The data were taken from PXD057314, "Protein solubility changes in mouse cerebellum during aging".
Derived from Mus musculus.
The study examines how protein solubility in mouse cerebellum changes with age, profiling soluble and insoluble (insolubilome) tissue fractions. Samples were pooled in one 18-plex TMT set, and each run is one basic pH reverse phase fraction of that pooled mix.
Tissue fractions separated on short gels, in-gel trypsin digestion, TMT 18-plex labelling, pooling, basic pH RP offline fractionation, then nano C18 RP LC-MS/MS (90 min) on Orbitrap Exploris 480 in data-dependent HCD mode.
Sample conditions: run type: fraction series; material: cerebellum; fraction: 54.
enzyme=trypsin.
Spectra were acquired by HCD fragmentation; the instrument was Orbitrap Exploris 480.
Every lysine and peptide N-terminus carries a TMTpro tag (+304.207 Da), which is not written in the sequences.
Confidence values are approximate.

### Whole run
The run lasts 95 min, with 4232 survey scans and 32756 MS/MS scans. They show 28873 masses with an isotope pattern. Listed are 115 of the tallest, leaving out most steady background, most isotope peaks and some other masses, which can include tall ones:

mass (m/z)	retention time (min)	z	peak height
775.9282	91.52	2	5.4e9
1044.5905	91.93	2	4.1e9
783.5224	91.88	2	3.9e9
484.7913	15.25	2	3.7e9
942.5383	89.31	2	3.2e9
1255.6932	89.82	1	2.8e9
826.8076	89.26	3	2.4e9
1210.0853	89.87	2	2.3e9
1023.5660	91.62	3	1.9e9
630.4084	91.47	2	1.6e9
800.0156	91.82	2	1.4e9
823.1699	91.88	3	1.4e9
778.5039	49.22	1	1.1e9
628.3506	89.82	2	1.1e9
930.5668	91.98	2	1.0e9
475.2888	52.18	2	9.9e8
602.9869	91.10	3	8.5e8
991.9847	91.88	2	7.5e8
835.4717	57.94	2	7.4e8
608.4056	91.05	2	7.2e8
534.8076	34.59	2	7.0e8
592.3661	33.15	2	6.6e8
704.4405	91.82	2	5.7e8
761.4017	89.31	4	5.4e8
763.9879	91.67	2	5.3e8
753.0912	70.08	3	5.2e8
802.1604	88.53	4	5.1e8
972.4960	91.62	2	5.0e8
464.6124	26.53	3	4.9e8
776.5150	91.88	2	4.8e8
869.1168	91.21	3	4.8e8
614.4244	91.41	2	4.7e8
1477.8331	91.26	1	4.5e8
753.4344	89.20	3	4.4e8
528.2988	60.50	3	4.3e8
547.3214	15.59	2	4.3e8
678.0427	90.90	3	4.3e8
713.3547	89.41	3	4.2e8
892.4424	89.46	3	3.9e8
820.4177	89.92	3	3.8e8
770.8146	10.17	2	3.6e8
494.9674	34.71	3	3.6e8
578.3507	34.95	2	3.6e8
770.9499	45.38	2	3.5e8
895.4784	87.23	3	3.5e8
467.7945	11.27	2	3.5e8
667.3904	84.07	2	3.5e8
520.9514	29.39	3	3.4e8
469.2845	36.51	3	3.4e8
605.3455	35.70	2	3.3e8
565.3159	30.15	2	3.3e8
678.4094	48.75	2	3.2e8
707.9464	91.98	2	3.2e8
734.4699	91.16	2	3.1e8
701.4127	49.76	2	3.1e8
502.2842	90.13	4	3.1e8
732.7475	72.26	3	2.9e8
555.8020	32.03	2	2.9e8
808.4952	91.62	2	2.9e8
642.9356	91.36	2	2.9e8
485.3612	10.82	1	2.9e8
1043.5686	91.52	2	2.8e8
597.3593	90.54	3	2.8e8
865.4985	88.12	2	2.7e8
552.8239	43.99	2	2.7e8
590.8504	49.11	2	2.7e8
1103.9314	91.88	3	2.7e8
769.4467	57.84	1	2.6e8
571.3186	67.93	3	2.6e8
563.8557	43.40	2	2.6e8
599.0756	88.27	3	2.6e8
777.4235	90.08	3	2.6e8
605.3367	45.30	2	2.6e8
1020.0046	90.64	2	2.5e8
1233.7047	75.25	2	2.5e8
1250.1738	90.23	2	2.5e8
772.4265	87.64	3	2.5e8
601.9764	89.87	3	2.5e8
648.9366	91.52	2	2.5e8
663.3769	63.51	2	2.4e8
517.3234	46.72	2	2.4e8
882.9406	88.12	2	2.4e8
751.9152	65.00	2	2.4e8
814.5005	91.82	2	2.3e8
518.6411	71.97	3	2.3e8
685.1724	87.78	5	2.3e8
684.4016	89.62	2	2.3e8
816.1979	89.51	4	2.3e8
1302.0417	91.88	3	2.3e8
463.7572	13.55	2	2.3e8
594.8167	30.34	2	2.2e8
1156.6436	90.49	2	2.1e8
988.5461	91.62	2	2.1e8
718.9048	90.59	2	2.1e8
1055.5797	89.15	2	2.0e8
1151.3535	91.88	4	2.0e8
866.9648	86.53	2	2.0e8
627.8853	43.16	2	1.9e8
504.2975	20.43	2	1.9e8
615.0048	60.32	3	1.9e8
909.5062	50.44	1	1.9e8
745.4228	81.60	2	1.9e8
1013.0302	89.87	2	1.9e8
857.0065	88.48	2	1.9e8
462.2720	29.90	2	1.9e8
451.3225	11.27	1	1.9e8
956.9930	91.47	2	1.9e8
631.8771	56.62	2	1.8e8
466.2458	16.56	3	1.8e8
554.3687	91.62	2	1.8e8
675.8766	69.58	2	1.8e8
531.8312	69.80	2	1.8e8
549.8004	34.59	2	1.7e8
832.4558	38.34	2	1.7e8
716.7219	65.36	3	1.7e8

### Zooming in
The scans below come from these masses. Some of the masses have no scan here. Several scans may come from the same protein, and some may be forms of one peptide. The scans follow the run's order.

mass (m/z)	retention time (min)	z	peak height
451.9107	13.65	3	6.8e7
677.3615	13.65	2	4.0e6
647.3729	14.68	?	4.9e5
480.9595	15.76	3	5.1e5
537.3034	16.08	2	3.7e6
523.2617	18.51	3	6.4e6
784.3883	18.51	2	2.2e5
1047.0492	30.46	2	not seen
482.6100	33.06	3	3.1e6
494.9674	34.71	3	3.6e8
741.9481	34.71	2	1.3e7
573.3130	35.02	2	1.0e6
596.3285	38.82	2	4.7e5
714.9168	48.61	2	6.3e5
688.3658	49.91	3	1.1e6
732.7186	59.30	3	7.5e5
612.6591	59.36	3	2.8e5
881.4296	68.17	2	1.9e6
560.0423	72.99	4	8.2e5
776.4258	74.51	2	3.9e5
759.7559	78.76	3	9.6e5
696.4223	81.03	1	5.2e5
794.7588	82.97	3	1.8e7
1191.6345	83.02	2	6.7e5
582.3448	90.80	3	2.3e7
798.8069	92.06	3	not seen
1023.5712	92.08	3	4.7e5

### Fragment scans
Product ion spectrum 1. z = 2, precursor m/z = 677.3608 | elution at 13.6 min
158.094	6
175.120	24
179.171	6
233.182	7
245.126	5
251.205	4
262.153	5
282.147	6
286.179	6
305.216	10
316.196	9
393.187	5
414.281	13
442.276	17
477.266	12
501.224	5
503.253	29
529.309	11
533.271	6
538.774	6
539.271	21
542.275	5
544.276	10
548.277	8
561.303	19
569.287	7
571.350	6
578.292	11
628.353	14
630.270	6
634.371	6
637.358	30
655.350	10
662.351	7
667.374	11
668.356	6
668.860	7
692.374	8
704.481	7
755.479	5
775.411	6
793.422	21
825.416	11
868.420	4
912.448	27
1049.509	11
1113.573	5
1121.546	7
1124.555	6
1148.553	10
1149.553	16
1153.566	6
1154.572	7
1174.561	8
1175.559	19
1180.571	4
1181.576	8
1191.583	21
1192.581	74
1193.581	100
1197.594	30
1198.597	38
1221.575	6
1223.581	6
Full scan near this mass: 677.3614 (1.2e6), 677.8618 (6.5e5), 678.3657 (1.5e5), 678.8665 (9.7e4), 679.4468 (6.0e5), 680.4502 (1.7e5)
Rank 1: HSYTPTTSR [99%]
Peak labels: y8 912.45, y1 175.12, b4 793.42, y5 561.30, b1 442.28, a1 414.28, y7 825.42, b2 529.31, y5-NH3 544.28, intact tag 305.22, b3 692.37, y6 662.35, parent-H2O++ iso1 668.86, parent-H2O++ 668.36, b4-H2O 775.41, y1-NH3 158.09, y2 262.15, y2-NH3 245.13

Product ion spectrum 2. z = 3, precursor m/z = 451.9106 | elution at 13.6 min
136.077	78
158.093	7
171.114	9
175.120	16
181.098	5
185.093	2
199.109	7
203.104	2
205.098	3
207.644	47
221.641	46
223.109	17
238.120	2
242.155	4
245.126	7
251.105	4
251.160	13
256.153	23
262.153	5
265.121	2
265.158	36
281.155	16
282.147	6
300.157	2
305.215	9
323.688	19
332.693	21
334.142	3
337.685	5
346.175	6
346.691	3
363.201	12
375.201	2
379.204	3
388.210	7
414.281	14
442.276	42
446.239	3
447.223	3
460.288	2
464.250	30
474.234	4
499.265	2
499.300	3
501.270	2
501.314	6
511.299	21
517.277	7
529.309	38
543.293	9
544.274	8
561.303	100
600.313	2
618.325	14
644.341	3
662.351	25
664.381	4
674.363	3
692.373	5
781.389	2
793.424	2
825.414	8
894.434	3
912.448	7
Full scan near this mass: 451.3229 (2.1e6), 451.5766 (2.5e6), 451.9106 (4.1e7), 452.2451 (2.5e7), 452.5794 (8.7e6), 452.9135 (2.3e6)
Same neutral mass as scan 1, in a different charge state and at about the same time. Recurring here: that scan's b3, b4, y1, y2, y5, y6, y7 and y8.
Rank 1: HSYTPTTSR [99%]
Peak labels: y5 561.30, imm(Y) 136.08, b1++ 221.64, b1 442.28, b2 529.31, b2++ 265.16, y4 464.25, y6 662.35, b2-H2O++ 256.15, b2-H2O 511.30, int SY-CO 223.11, y5++ 281.16, y1 175.12, a1 414.28, y3 363.20, intact tag 305.22, int TP-CO 171.11, y5-H2O 543.29, y7 825.41, y5-NH3 544.27, b4-H2O++ 388.21, y8 912.45, y2-NH3 245.13, int TP 199.11, y1-NH3 158.09, a2 501.31, int TPT-H2O 282.15, y3-NH3 346.18, b3-H2O++ 337.69, b3 692.37, int TP-H2O 181.10, y2 262.15, int SY 251.11, a3 664.38, y8-H2O 894.43, parent-NH3+++ 446.24, y6-H2O 644.34, y4-NH3 447.22, b3++ 346.69, b3-H2O 674.36, int TT-H2O 185.09, int TPT 300.16, b4 793.42, int TT 203.10, int YT 265.12

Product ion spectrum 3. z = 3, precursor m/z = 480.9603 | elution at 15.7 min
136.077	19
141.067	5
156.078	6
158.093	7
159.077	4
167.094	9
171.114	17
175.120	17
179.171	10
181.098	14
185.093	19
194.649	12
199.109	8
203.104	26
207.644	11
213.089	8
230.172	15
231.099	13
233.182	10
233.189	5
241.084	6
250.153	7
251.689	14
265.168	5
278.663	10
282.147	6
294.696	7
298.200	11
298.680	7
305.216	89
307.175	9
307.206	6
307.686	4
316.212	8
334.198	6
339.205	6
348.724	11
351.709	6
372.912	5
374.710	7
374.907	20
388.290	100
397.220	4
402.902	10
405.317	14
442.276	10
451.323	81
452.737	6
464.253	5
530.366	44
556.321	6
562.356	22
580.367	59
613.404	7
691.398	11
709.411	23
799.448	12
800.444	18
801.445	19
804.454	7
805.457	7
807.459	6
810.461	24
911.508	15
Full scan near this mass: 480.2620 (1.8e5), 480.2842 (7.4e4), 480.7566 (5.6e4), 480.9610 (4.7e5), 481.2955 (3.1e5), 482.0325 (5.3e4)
Rank 1: GSLEGELK [35%]
Peak labels: intact tag 305.22, y1 451.32, b3 562.36, b4 691.40

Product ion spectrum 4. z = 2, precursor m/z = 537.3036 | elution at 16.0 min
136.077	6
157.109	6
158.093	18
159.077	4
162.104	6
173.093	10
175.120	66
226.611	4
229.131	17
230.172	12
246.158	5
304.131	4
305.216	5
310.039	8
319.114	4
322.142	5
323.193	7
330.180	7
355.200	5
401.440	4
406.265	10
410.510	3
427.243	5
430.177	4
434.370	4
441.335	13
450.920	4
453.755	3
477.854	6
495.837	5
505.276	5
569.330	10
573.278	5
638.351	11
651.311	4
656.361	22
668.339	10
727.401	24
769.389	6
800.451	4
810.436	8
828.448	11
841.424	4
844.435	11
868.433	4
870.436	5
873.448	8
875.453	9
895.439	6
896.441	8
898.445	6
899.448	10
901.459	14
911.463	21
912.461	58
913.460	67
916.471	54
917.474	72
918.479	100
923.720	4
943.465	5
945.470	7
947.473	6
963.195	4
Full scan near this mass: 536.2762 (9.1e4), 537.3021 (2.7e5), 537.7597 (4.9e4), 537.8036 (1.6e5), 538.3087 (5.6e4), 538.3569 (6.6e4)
Rank 1: TYSATAR [99%]
Peak labels: y1 175.12, b4 727.40, b3 656.36, y1-NH3 158.09, y2-NH3 229.13, b5 828.45, b3-H2O 638.35, b2 569.33, b1 406.27, y6 668.34, b5-H2O 810.44, y3-NH3 330.18, imm(Y) 136.08, y1-H2O 157.11, y5 505.28, y2 246.16, int YSA 322.14, intact tag 305.22, int YSA-H2O 304.13, a5 800.45, y6-NH3 651.31

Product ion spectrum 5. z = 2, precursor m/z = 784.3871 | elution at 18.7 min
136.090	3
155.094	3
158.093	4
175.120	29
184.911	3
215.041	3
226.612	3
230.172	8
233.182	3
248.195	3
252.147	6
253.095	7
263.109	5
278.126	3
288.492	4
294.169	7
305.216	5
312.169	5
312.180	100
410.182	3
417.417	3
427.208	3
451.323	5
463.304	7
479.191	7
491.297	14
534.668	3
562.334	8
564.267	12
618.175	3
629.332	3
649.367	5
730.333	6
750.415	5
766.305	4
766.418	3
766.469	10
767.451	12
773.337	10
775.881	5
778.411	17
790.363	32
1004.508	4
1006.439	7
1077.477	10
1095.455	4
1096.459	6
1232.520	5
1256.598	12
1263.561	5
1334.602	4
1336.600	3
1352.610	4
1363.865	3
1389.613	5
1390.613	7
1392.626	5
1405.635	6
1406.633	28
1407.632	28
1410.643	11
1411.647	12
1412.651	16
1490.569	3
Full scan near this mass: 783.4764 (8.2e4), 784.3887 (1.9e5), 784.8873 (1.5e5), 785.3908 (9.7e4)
Rank 1: WASEPEHDHR [99%]
Peak labels: y2 312.18, y6 790.36, y1 175.12, b4 778.41, b1 491.30, y4 564.27, b8 1256.60, y9 1077.48, y6-NH3 773.34, b2 562.33, y2-H2O 294.17, int PEHD 479.19, int HD 253.10, y8 1006.44, a1 463.30, b3 649.37, intact tag 305.22, parent-NH3++ 775.88, a4 750.42, y1-NH3 158.09, b6 1004.51, y3 427.21, y3-NH3 410.18

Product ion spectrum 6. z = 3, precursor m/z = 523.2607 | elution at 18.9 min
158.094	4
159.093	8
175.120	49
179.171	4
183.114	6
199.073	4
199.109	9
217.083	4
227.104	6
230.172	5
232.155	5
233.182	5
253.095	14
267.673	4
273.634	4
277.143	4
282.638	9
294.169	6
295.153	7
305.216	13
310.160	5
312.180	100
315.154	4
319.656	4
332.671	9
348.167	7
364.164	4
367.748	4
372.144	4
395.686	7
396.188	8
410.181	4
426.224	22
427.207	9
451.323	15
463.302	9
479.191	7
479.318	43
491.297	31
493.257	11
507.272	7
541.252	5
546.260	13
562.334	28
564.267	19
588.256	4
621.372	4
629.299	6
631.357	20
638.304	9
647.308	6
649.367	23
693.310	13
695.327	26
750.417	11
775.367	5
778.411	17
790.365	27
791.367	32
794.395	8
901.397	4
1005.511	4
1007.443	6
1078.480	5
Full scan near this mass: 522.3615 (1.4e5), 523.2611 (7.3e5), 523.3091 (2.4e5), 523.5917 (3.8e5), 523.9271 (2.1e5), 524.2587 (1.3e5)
The same neutral mass as scan 5, at another charge and at about the same time. The peaks in common include that scan's b2, b3, b4, y1, y2, y3, y4 and y6.
Rank 1: WASEPEHDHR [99%]
Peak labels: y2 312.18, y1 175.12, b1 491.30, b2 562.33, y6 790.37, b3 649.37, b3-H2O 631.36, y4 564.27, b4 778.41, int HD 253.10, intact tag 305.22, y4-H2O 546.26, y5 693.31, a4 750.42, int EP-CO 199.11, a1 463.30, y4++ 282.64, y3 427.21, imm(W) 159.09, y6++ 395.69, y2-NH3 295.15, int PEHD 479.19, y2-H2O 294.17, int EP 227.10, int PEH 364.16, int SE-H2O 199.07, y1-NH3 158.09, y3-NH3 410.18, int SE 217.08, y4-H2O++ 273.63, a3 621.37, y7-H2O 901.40

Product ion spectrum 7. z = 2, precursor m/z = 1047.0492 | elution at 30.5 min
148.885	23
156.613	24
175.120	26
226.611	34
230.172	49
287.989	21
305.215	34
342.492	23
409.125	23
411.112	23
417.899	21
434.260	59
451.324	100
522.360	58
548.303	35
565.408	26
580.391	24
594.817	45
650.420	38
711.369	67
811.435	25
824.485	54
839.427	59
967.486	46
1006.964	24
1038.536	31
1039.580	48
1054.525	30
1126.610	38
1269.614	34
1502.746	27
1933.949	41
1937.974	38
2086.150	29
Rank 1: ENYQQSSQSSQAK [99%]
Peak labels: y1 451.32, b3 711.37, b1 434.26, b4 839.43, y2 522.36, y5 824.49, y7 1039.58, b5 967.49, y8 1126.61, y3 650.42, b2 548.30, intact tag 305.22, b8 1269.61, parent-NH3++ 1038.54, b6 1054.53, a4 811.44

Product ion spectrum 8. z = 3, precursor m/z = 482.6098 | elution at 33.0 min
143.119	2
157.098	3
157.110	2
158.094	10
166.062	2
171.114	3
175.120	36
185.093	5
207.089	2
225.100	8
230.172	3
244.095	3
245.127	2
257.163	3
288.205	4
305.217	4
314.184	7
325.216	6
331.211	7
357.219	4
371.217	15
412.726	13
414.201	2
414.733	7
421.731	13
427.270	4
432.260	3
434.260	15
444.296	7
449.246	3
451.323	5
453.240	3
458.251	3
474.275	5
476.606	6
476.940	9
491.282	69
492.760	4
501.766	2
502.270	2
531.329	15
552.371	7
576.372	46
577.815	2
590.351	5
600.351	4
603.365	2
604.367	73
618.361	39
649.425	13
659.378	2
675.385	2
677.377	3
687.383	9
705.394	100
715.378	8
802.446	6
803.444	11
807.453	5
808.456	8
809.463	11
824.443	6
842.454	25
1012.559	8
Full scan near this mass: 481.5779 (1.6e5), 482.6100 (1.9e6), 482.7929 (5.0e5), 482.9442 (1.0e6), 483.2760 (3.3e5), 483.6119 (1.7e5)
Rank 1: EGIHSSSIGVR [99%]
Peak labels: y7 705.39, b3 604.37, b2 491.28, a3 576.37, y6 618.36, y1 175.12, y8 842.45, b1 434.26, b4++ 371.22, y5 531.33, y8++ 421.73, y8-H2O++ 412.73, y1-NH3 158.09, y7-H2O 687.38, parent-H2O+++ iso1 476.94, int HS 225.10, y10 1012.56, y3 331.21, y3-NH3 314.18, y4 444.30, b5++ 414.73, y8-H2O 824.44, parent-H2O+++ 476.61, b7-H2O++ 492.76, y4-NH3 427.27, int SIGV 357.22, y6-H2O 600.35, intact tag 305.22, y2-NH3 257.16, int GV 157.10, int GI 171.11, b6-H2O++ 449.25, b6++ 458.25, b9-H2O++ 577.82, b7++ iso1 502.27, int HS-H2O 207.09, int GI-CO 143.12, b7++ 501.77, y1-H2O 157.11

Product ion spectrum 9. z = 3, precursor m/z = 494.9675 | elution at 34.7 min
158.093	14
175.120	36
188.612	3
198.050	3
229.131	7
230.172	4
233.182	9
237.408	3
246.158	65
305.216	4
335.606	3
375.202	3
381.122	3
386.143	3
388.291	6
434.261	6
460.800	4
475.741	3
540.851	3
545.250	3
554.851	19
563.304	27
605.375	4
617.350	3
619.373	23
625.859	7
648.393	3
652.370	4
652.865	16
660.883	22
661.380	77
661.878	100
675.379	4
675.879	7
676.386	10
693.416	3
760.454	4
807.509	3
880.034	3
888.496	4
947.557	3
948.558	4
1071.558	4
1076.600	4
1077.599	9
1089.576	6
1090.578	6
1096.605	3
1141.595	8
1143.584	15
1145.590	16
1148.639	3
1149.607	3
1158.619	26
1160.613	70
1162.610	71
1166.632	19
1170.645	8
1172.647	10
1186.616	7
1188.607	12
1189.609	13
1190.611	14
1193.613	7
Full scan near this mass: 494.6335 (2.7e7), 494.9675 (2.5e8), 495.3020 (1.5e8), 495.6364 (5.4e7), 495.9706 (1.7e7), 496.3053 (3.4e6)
Rank 1: EELKEAR [90%]; or EEIKEAR [5%]
These differ only by I and L, which have the same mass.
Peak labels for the first candidate: y2 246.16, y1 175.12, b2 563.30, b5++ 619.37, b4++ 554.85, y1-NH3 158.09, b3 676.39, y2-NH3 229.13, b1 434.26, intact tag 305.22, y5++ 460.80, y4 807.51, y3 375.20, a3 648.39

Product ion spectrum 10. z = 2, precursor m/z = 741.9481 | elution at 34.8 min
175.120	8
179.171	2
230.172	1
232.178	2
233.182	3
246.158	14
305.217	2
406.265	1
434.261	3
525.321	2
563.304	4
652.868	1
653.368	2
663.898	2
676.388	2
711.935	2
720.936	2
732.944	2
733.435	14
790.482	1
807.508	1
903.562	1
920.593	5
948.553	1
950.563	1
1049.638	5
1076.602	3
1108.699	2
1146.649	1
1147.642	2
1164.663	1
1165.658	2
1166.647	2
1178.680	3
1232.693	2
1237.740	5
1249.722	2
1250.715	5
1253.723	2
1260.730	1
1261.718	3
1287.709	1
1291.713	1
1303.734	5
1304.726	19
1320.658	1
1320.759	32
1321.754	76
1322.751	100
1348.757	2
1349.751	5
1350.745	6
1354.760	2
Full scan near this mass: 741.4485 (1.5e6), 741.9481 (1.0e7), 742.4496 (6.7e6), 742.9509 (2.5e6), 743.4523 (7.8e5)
The same neutral mass as scan 9, in a different charge state and at about the same time. Shared peaks include that scan's b1, b2, b3, y1, y2 and y4.
Rank 1: EELKEAR [90%]; or EEIKEAR [5%]
These differ only by I and L, which have the same mass.
Peak labels for the first candidate: y2 246.16, parent-NH3++ 733.44, y1 175.12, y6 1049.64, y5 920.59, b5 1237.74, b2 563.30, b1 434.26, b3 676.39, y6++ 525.32, b4 1108.70, intact tag 305.22, parent-H2O++ 732.94, y5-NH3 903.56, y4 807.51, y4-NH3 790.48, a1 406.27

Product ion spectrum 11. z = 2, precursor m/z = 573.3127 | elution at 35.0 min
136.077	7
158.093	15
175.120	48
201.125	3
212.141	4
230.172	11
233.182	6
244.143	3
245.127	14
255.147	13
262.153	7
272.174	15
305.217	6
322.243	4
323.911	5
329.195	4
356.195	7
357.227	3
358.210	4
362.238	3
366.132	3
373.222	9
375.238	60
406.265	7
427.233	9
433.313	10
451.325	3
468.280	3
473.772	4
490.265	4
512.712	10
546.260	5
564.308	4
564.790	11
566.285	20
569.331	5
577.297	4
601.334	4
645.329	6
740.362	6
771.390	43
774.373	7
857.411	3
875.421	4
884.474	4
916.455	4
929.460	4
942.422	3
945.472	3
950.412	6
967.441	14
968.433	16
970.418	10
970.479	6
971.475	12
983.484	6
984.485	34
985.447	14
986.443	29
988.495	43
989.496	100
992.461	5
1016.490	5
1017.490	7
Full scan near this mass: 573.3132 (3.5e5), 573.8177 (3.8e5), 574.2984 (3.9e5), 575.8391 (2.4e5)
Rank 1: TYSDLSR [99%]
Peak labels: y3 375.24, y1 175.12, b4 771.39, y1-NH3 158.09, y2-NH3 245.13, y2 262.15, imm(Y) 136.08, b1 406.27, intact tag 305.22, y6 740.36, b2 569.33, b5 884.47, y4 490.27, parent-H2O++ 564.31, y3-NH3 358.21, y5 577.30, y3-H2O 357.23, y2-H2O 244.14, int YSD 366.13

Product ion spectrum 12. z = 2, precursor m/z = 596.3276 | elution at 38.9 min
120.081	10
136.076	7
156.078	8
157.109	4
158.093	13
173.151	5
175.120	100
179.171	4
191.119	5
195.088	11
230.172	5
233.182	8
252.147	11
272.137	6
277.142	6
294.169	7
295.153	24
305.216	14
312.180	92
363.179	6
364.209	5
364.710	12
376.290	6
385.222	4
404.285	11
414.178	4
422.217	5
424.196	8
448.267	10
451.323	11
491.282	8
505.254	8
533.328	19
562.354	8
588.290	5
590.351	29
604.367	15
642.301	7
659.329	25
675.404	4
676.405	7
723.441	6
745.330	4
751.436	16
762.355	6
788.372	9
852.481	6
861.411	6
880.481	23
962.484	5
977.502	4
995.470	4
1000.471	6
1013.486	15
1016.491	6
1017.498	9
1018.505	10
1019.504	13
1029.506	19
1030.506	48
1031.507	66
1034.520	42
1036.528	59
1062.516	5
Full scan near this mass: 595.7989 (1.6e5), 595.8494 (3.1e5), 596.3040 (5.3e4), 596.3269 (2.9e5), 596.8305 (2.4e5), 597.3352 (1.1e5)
Rank 1: VEAFEHR [99%]
Peak labels: y1 175.12, y2 312.18, y5 659.33, y2-NH3 295.15, b5 880.48, b2 533.33, b4 751.44, b3 604.37, intact tag 305.22, y1-NH3 158.09, b1 404.29, imm(F) 120.08, y6 788.37, y3-NH3 424.20, y5-NH3 642.30, y2-H2O 294.17, a5 852.48, a1 376.29, a4 723.44, y4 588.29, int FEH 414.18, y1-H2O 157.11

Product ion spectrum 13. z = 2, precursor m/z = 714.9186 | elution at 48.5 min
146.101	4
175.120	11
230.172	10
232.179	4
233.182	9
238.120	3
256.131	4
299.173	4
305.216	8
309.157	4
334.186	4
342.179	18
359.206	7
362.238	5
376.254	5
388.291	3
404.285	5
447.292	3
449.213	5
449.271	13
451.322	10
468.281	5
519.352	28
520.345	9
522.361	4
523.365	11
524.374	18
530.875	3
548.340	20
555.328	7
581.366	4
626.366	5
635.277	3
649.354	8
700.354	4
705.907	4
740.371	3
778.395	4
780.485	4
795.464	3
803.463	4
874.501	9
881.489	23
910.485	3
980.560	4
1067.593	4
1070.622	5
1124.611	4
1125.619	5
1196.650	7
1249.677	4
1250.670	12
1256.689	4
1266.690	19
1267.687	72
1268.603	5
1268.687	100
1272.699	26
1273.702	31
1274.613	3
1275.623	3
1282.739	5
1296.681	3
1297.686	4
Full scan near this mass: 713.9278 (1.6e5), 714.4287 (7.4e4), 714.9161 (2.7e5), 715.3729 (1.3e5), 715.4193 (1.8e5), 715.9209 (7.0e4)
Rank 1: GSVPASAPVPSR [99%]
Peak labels: y9 881.49, b3 548.34, y3-NH3 342.18, b2 449.27, y1 175.12, b7 874.50, a3 520.35, intact tag 305.22, y3 359.21, y5 555.33, b1 362.24, y6 626.37, b9 1070.62, b6 803.46, y11 1067.59, parent-H2O++ 705.91, y10 980.56, int PAS 256.13, int PAS-H2O 238.12

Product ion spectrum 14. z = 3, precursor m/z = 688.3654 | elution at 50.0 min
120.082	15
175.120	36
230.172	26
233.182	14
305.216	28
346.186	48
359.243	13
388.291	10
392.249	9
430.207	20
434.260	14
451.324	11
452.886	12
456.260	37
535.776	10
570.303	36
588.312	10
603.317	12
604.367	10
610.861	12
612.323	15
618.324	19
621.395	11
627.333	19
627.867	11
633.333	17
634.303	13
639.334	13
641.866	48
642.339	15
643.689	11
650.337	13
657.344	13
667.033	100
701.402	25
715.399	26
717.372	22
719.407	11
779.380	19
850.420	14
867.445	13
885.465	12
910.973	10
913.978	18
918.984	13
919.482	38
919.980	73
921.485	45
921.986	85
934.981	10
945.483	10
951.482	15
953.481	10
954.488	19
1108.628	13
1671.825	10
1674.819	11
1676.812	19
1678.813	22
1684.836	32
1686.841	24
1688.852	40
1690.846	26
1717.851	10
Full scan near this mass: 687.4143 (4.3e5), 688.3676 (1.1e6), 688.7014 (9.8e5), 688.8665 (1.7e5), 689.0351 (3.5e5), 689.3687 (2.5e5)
Rank 1: SEEEAKFPTM[+15.9949]NR [90%]
Peak labels: parent-CH4SO+++ 667.03, b6++ 641.87, y1 175.12, y5-CH4SO 570.30, intact tag 305.22, b7++ 715.40, y6-CH4SO 717.37, b4 779.38, imm(F) 120.08, b5 850.42, b3 650.34, y5 634.30, b1 392.25

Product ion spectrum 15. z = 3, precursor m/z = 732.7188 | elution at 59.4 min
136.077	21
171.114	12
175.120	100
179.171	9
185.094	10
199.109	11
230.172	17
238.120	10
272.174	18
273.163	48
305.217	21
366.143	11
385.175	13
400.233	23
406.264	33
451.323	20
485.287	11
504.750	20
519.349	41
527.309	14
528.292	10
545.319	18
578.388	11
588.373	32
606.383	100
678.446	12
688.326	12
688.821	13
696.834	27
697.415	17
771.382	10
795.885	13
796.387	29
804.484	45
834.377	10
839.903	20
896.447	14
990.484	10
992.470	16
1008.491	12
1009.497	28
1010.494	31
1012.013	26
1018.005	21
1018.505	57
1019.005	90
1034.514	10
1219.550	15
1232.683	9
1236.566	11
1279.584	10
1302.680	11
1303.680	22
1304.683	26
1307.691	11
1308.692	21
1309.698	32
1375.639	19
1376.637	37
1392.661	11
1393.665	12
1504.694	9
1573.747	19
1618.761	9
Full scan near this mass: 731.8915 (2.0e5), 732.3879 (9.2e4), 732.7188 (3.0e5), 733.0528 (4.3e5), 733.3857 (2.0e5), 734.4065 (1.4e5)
Rank 1: TLSPTPSAEGYQDVRDR [90%]
Peak labels: y1 175.12, b3 606.38, y4++ 273.16, b5 804.48, b2 519.35, b1 406.26, b3-H2O 588.37, y12++ 696.83, imm(Y) 136.08, intact tag 305.22, y8++ 504.75, y12-NH3 1375.64, y14-NH3 1573.75, y4 545.32, y4-H2O 527.31, int PSAE 385.18, y12-NH3++ iso1 688.82, y14++ 795.89, int PT-CO 171.11, y8 1008.49, y12-NH3++ 688.33, y12 iso1 1393.67, y12 1392.66, int PT 199.11, a3 578.39, y4-NH3 528.29, y6-NH3 771.38, int SP 185.09, y8-H2O 990.48

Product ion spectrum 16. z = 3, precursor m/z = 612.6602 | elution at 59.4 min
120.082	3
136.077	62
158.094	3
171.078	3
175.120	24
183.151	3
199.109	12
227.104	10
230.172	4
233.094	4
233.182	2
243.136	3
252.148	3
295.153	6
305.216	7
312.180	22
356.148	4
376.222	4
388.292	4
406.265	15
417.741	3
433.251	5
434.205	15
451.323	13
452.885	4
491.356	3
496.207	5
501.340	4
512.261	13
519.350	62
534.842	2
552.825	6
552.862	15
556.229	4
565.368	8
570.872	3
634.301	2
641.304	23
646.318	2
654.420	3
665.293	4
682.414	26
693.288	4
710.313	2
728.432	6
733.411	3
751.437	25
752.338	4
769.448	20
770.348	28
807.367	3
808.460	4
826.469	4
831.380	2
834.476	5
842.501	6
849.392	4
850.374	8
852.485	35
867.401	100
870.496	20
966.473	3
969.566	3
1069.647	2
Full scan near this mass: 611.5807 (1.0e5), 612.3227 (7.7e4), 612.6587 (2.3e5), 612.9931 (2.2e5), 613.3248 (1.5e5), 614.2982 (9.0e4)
Rank 1: TLYSTVPEEAEHR [99%]
Peak labels: y7 867.40, b2 519.35, imm(Y) 136.08, b5-H2O 852.49, y6 770.35, b3 682.41, b4-H2O 751.44, y1 175.12, y5 641.30, y2 312.18, b4 769.45, b5 870.50, b1 406.27, y7++ 434.21, y4 512.26, int PE-CO 199.11, int PE 227.10, y7-NH3 850.37, intact tag 305.22, a5 842.50, y2-NH3 295.15, int PEEAEH 693.29, int PEE 356.15, y7-H2O 849.39, int PEEAE 556.23, y6-H2O 752.34, b2-H2O 501.34, y8 966.47, a2 491.36, b6 969.57, a3 654.42, y1-NH3 158.09

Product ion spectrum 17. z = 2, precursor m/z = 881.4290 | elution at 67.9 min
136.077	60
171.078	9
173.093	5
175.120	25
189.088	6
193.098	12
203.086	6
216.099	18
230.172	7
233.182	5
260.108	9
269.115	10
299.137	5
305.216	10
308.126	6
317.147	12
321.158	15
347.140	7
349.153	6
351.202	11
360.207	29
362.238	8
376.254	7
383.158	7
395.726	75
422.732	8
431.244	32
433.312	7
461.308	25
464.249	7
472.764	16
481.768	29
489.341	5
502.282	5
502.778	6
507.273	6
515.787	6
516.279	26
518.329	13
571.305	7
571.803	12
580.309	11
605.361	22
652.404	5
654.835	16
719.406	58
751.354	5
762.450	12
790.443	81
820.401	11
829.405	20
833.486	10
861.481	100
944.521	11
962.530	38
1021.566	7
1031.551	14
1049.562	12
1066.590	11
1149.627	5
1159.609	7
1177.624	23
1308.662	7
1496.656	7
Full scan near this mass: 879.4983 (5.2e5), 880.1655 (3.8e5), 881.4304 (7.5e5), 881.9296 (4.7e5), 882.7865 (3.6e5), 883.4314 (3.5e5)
Rank 1: GVGSNAATSQMAGGYS [99%]
Peak labels: b7 861.48, b6 790.44, imm(Y) 136.08, b5 719.41, b8 962.53, b2 461.31, b10 1177.62, b4 605.36, int SQ 216.10, b9-H2O 1031.55, b3 518.33, int TSQ 317.15, a6 762.45, b9 1049.56, b8-H2O 944.52, y2 269.12, intact tag 305.22, a7 833.49, int QM 260.11, int TS-H2O 171.08, b1 362.24, a9 1021.57, b11 1308.66, int SQM 347.14, y4 383.16, a2 433.31, b10-H2O 1159.61, y3-H2O 308.13, int TS 189.09, int MA 203.09, int AGGY 349.15, int AT 173.09, int TSQ-H2O 299.14, a10 1149.63

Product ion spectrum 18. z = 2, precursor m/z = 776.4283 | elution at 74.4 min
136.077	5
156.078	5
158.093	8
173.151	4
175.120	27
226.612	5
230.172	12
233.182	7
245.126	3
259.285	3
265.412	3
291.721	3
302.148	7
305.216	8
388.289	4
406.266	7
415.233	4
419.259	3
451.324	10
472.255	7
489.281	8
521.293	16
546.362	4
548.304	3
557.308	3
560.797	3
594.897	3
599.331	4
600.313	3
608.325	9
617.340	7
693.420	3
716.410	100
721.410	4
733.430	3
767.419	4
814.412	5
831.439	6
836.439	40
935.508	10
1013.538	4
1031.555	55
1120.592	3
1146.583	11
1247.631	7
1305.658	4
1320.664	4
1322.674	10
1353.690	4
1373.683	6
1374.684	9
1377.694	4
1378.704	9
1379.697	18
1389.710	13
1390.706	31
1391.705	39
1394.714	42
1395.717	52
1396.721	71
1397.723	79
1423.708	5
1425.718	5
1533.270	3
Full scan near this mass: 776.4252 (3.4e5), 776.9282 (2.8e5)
Rank 1: TDSLDVQGLGSR [99%]
Peak labels: y7 716.41, y10 1031.56, b5 836.44, y1 175.12, b2 521.29, y11 1146.58, b6 935.51, b3 608.33, intact tag 305.22, y1-NH3 158.09, y5 489.28, y5-NH3 472.26, y6 617.34, b1 406.27, y3-NH3 302.15, y8 831.44, y8-NH3 814.41, y4-NH3 415.23, b4 721.41, parent-H2O++ 767.42, y6-H2O 599.33, y10-H2O 1013.54, b8 1120.59, y6-NH3 600.31, a4 693.42, y2-NH3 245.13

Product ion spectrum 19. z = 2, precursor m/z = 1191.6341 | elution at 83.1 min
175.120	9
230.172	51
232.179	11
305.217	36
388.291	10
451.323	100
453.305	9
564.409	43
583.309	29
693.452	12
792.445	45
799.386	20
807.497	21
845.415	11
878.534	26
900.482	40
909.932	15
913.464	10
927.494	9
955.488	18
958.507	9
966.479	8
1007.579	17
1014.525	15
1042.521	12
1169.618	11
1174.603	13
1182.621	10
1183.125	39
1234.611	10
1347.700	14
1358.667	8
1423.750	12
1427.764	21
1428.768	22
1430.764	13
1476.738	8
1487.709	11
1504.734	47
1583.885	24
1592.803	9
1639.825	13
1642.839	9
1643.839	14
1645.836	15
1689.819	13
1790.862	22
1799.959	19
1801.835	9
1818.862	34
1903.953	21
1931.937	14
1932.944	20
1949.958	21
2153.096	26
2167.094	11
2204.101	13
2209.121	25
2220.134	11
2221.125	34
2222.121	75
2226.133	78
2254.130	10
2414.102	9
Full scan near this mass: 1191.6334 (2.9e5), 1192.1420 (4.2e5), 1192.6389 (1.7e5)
Rank 1: YDTDRSGYIEANELK [99%]
Peak labels: y1 451.32, b10 1504.73, y11++ 792.45, y2 564.41, y13++ 900.48, parent-NH3++ 1183.13, intact tag 305.22, b13 1818.86, b2 583.31, y5 878.53, y11 1583.89, a13 1790.86, y4 807.50, a14 1903.95, b14 iso1 1932.94, b4 799.39, y13 1799.96, b5 955.49, y6 1007.58, b13++ 909.93, a6 1014.53, b14 1931.94, b12 1689.82, y3 693.45, b6 1042.52, b12++ 845.42, b10-NH3 1487.71, parent-H2O++ 1182.62, a5 927.49, b13-NH3 1801.84, a10 1476.74, b14++ 966.48, b9-NH3 1358.67

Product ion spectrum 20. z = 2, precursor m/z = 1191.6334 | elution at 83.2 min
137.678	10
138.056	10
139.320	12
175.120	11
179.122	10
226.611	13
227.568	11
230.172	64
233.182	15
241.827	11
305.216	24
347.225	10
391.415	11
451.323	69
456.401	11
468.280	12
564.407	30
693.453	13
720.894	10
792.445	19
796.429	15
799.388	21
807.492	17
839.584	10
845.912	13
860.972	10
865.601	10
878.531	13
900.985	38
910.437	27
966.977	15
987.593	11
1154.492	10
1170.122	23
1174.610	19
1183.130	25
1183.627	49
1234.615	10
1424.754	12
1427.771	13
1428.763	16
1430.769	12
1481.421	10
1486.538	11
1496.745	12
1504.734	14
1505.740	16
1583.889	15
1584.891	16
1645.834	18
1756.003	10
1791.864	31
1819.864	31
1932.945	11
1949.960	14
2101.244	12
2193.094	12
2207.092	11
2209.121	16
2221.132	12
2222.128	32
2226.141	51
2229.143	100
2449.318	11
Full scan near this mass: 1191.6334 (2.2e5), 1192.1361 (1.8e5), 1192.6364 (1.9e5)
Same precursor as scan 19 and at about the same time. Recurring here: scan 19's b10, y1, y2, y3, y4, y5, y11 and y11++.
Rank 1: YDTDRSGYIEANELK [99%]
Peak labels: y1 451.32, parent-NH3++ iso1 1183.63, y2 564.41, parent-NH3++ 1183.13, intact tag 305.22, b4 799.39, y11++ 792.45, y4 807.49, y11 iso1 1584.89, y10 iso1 1428.76, b10 iso1 1505.74, y11 1583.89, b10 1504.73, y10 1427.77, y5 878.53, y3 693.45, b1 468.28

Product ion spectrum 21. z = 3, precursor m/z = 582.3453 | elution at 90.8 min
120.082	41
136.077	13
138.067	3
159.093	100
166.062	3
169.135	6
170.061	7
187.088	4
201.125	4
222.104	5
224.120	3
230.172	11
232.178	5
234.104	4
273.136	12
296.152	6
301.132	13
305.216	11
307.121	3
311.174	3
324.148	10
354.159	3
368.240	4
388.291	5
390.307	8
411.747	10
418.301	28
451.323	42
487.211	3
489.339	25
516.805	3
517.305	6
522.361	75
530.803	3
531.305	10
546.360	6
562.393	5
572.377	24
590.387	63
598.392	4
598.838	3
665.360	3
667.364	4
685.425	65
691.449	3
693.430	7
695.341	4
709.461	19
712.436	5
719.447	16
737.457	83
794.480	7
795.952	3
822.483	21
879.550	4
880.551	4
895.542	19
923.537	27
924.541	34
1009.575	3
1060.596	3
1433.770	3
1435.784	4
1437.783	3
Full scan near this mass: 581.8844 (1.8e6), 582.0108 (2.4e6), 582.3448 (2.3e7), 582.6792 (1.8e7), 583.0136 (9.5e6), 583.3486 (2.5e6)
Rank 1: LATFWHYAK [99%]
Peak labels: imm(W) 159.09, b4 737.46, y2 522.36, y3 685.43, b3 590.39, y1 451.32, imm(F) 120.08, b1 418.30, b5 923.54, b2 489.34, b3-H2O 572.38, y4 822.48, a4 709.46, a5 895.54, b4-H2O 719.45, int HY 301.13, imm(Y) 136.08, int HY-CO 273.14, intact tag 305.22, int WH 324.15, y4++ 411.75, a1 390.31, int WH-CO 296.15, a3 562.39, b6++ 530.80, int WHY 487.21, b6 1060.60

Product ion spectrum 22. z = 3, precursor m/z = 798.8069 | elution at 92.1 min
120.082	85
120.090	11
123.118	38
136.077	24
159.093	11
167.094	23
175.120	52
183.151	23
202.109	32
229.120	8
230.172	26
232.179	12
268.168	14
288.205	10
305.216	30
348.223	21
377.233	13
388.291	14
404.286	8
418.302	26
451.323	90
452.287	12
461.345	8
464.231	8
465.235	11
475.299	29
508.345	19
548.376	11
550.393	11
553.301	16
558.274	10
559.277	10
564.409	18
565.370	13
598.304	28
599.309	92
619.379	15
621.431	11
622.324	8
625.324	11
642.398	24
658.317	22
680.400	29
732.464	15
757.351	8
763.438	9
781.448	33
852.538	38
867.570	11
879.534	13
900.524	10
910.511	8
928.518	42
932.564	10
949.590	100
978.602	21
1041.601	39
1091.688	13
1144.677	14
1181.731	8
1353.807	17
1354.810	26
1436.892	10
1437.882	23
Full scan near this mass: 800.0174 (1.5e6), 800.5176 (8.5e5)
Rank 1: FLDTFLPLGHPPLPGSLLR [99%]
Peak labels: y9 949.59, imm(F) 120.08, y1 175.12, b5 928.52, b6 1041.60, y8 852.54, b4 781.45, intact tag 305.22, b3 680.40, y9++ 475.30, y13 iso1 1354.81, y6 642.40, y13 1353.81, int PLG 268.17, b2 565.37, b1 452.29, y9-NH3 932.56, a5 900.52, y2 288.21, b4-H2O 763.44, b5-H2O 910.51

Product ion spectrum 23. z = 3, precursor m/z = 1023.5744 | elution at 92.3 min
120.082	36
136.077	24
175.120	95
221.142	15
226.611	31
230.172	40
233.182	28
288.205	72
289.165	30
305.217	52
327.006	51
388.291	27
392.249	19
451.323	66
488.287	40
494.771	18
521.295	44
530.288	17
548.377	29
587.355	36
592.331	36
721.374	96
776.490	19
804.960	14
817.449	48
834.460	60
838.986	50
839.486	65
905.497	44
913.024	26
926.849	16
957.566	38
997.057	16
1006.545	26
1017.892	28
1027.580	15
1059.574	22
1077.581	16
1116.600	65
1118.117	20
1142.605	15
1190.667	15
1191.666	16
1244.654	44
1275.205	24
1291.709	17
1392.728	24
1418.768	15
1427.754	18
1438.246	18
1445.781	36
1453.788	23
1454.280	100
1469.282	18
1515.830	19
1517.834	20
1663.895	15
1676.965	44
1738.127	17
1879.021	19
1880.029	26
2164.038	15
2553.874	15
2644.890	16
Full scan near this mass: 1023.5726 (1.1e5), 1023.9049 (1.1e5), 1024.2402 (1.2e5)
Rank 1: SEAELATALSDKQGLETEVAELR [90%]
Peak labels: b4 721.37, y1 175.12, y2 288.21, y12++ iso1 839.49, y10 1116.60, b5 834.46, intact tag 305.22, y12++ 838.99, y7 817.45, y12 1676.97, b2 521.30, y11 1244.65, b6 905.50, y4 488.29, b3 592.33, y5 587.36, parent-NH3+++ 1017.89, y14 iso1 1880.03, b12++ 913.02, b7 1006.55, b11 1392.73, y9 1059.57, y18++ 1118.12, b1 392.25, y14 1879.02, y9++ 530.29, b9 iso1 1191.67, b8 1077.58, b9 1190.67

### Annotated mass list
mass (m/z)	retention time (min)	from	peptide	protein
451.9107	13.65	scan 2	HSYTPTTSR	Ablim1
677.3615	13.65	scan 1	HSYTPTTSR	Ablim1
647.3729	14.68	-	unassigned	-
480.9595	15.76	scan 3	GSLEGELK (only a guess)	Cacna1g, if the peptide is right
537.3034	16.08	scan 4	TYSATAR	Csdc2
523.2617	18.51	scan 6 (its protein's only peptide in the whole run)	WASEPEHDHR	Cyc1 (rests on one peptide)
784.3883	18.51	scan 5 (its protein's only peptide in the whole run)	WASEPEHDHR	Cyc1 (rests on one peptide)
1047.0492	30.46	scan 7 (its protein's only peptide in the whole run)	ENYQQSSQSSQAK	Bbs7 (rests on one peptide)
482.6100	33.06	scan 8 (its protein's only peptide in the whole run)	EGIHSSSIGVR	Heatr3 (rests on one peptide)
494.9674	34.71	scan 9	EELKEAR	Lmnb2 (or a close relative)
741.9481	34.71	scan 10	EELKEAR	Lmnb2 (or a close relative)
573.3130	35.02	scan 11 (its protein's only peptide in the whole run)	TYSDLSR	Apcs (rests on one peptide)
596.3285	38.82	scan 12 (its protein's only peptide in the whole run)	VEAFEHR	Mtrex (rests on one peptide)
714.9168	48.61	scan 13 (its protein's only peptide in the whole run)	GSVPASAPVPSR	Etv3 (rests on one peptide)
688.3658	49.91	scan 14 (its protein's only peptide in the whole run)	SEEEAKFPTM[+15.9949]NR	Prkcd (rests on one peptide)
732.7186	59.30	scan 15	TLSPTPSAEGYQDVRDR	Ablim1
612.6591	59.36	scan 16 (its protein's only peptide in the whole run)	TLYSTVPEEAEHR	Dock10 (rests on one peptide)
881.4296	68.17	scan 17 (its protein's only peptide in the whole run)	GVGSNAATSQMAGGYS	Pllp (rests on one peptide)
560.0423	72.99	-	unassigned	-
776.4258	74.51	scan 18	TDSLDVQGLGSR	Cacna1g
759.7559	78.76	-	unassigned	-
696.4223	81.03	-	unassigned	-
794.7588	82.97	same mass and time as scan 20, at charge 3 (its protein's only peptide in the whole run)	YDTDRSGYIEANELK	Calb2 (rests on one peptide)
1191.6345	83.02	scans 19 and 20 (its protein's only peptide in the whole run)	YDTDRSGYIEANELK	Calb2 (rests on one peptide)
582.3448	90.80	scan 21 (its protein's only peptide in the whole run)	LATFWHYAK	Atp5mg (rests on one peptide)
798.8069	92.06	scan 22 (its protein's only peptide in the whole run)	FLDTFLPLGHPPLPGSLLR	Ggt7 (rests on one peptide)
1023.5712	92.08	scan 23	SEAELATALSDKQGLETEVAELR	Lmnb2

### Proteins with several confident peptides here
- Scans 1, 2 and 15: 2 peptides of Actin-binding LIM protein 1 (Ablim1, Q8K4G5). These scans cover residues 473-489 and 508-516 of its 861 residues.
- Scans 9, 10 and 23: 2 peptides of Lamin-B2 (Lmnb2, P21619). These scans cover residues 137-159 and 283-289 of its 596 residues. 1 of the peptides could also come from a close relative.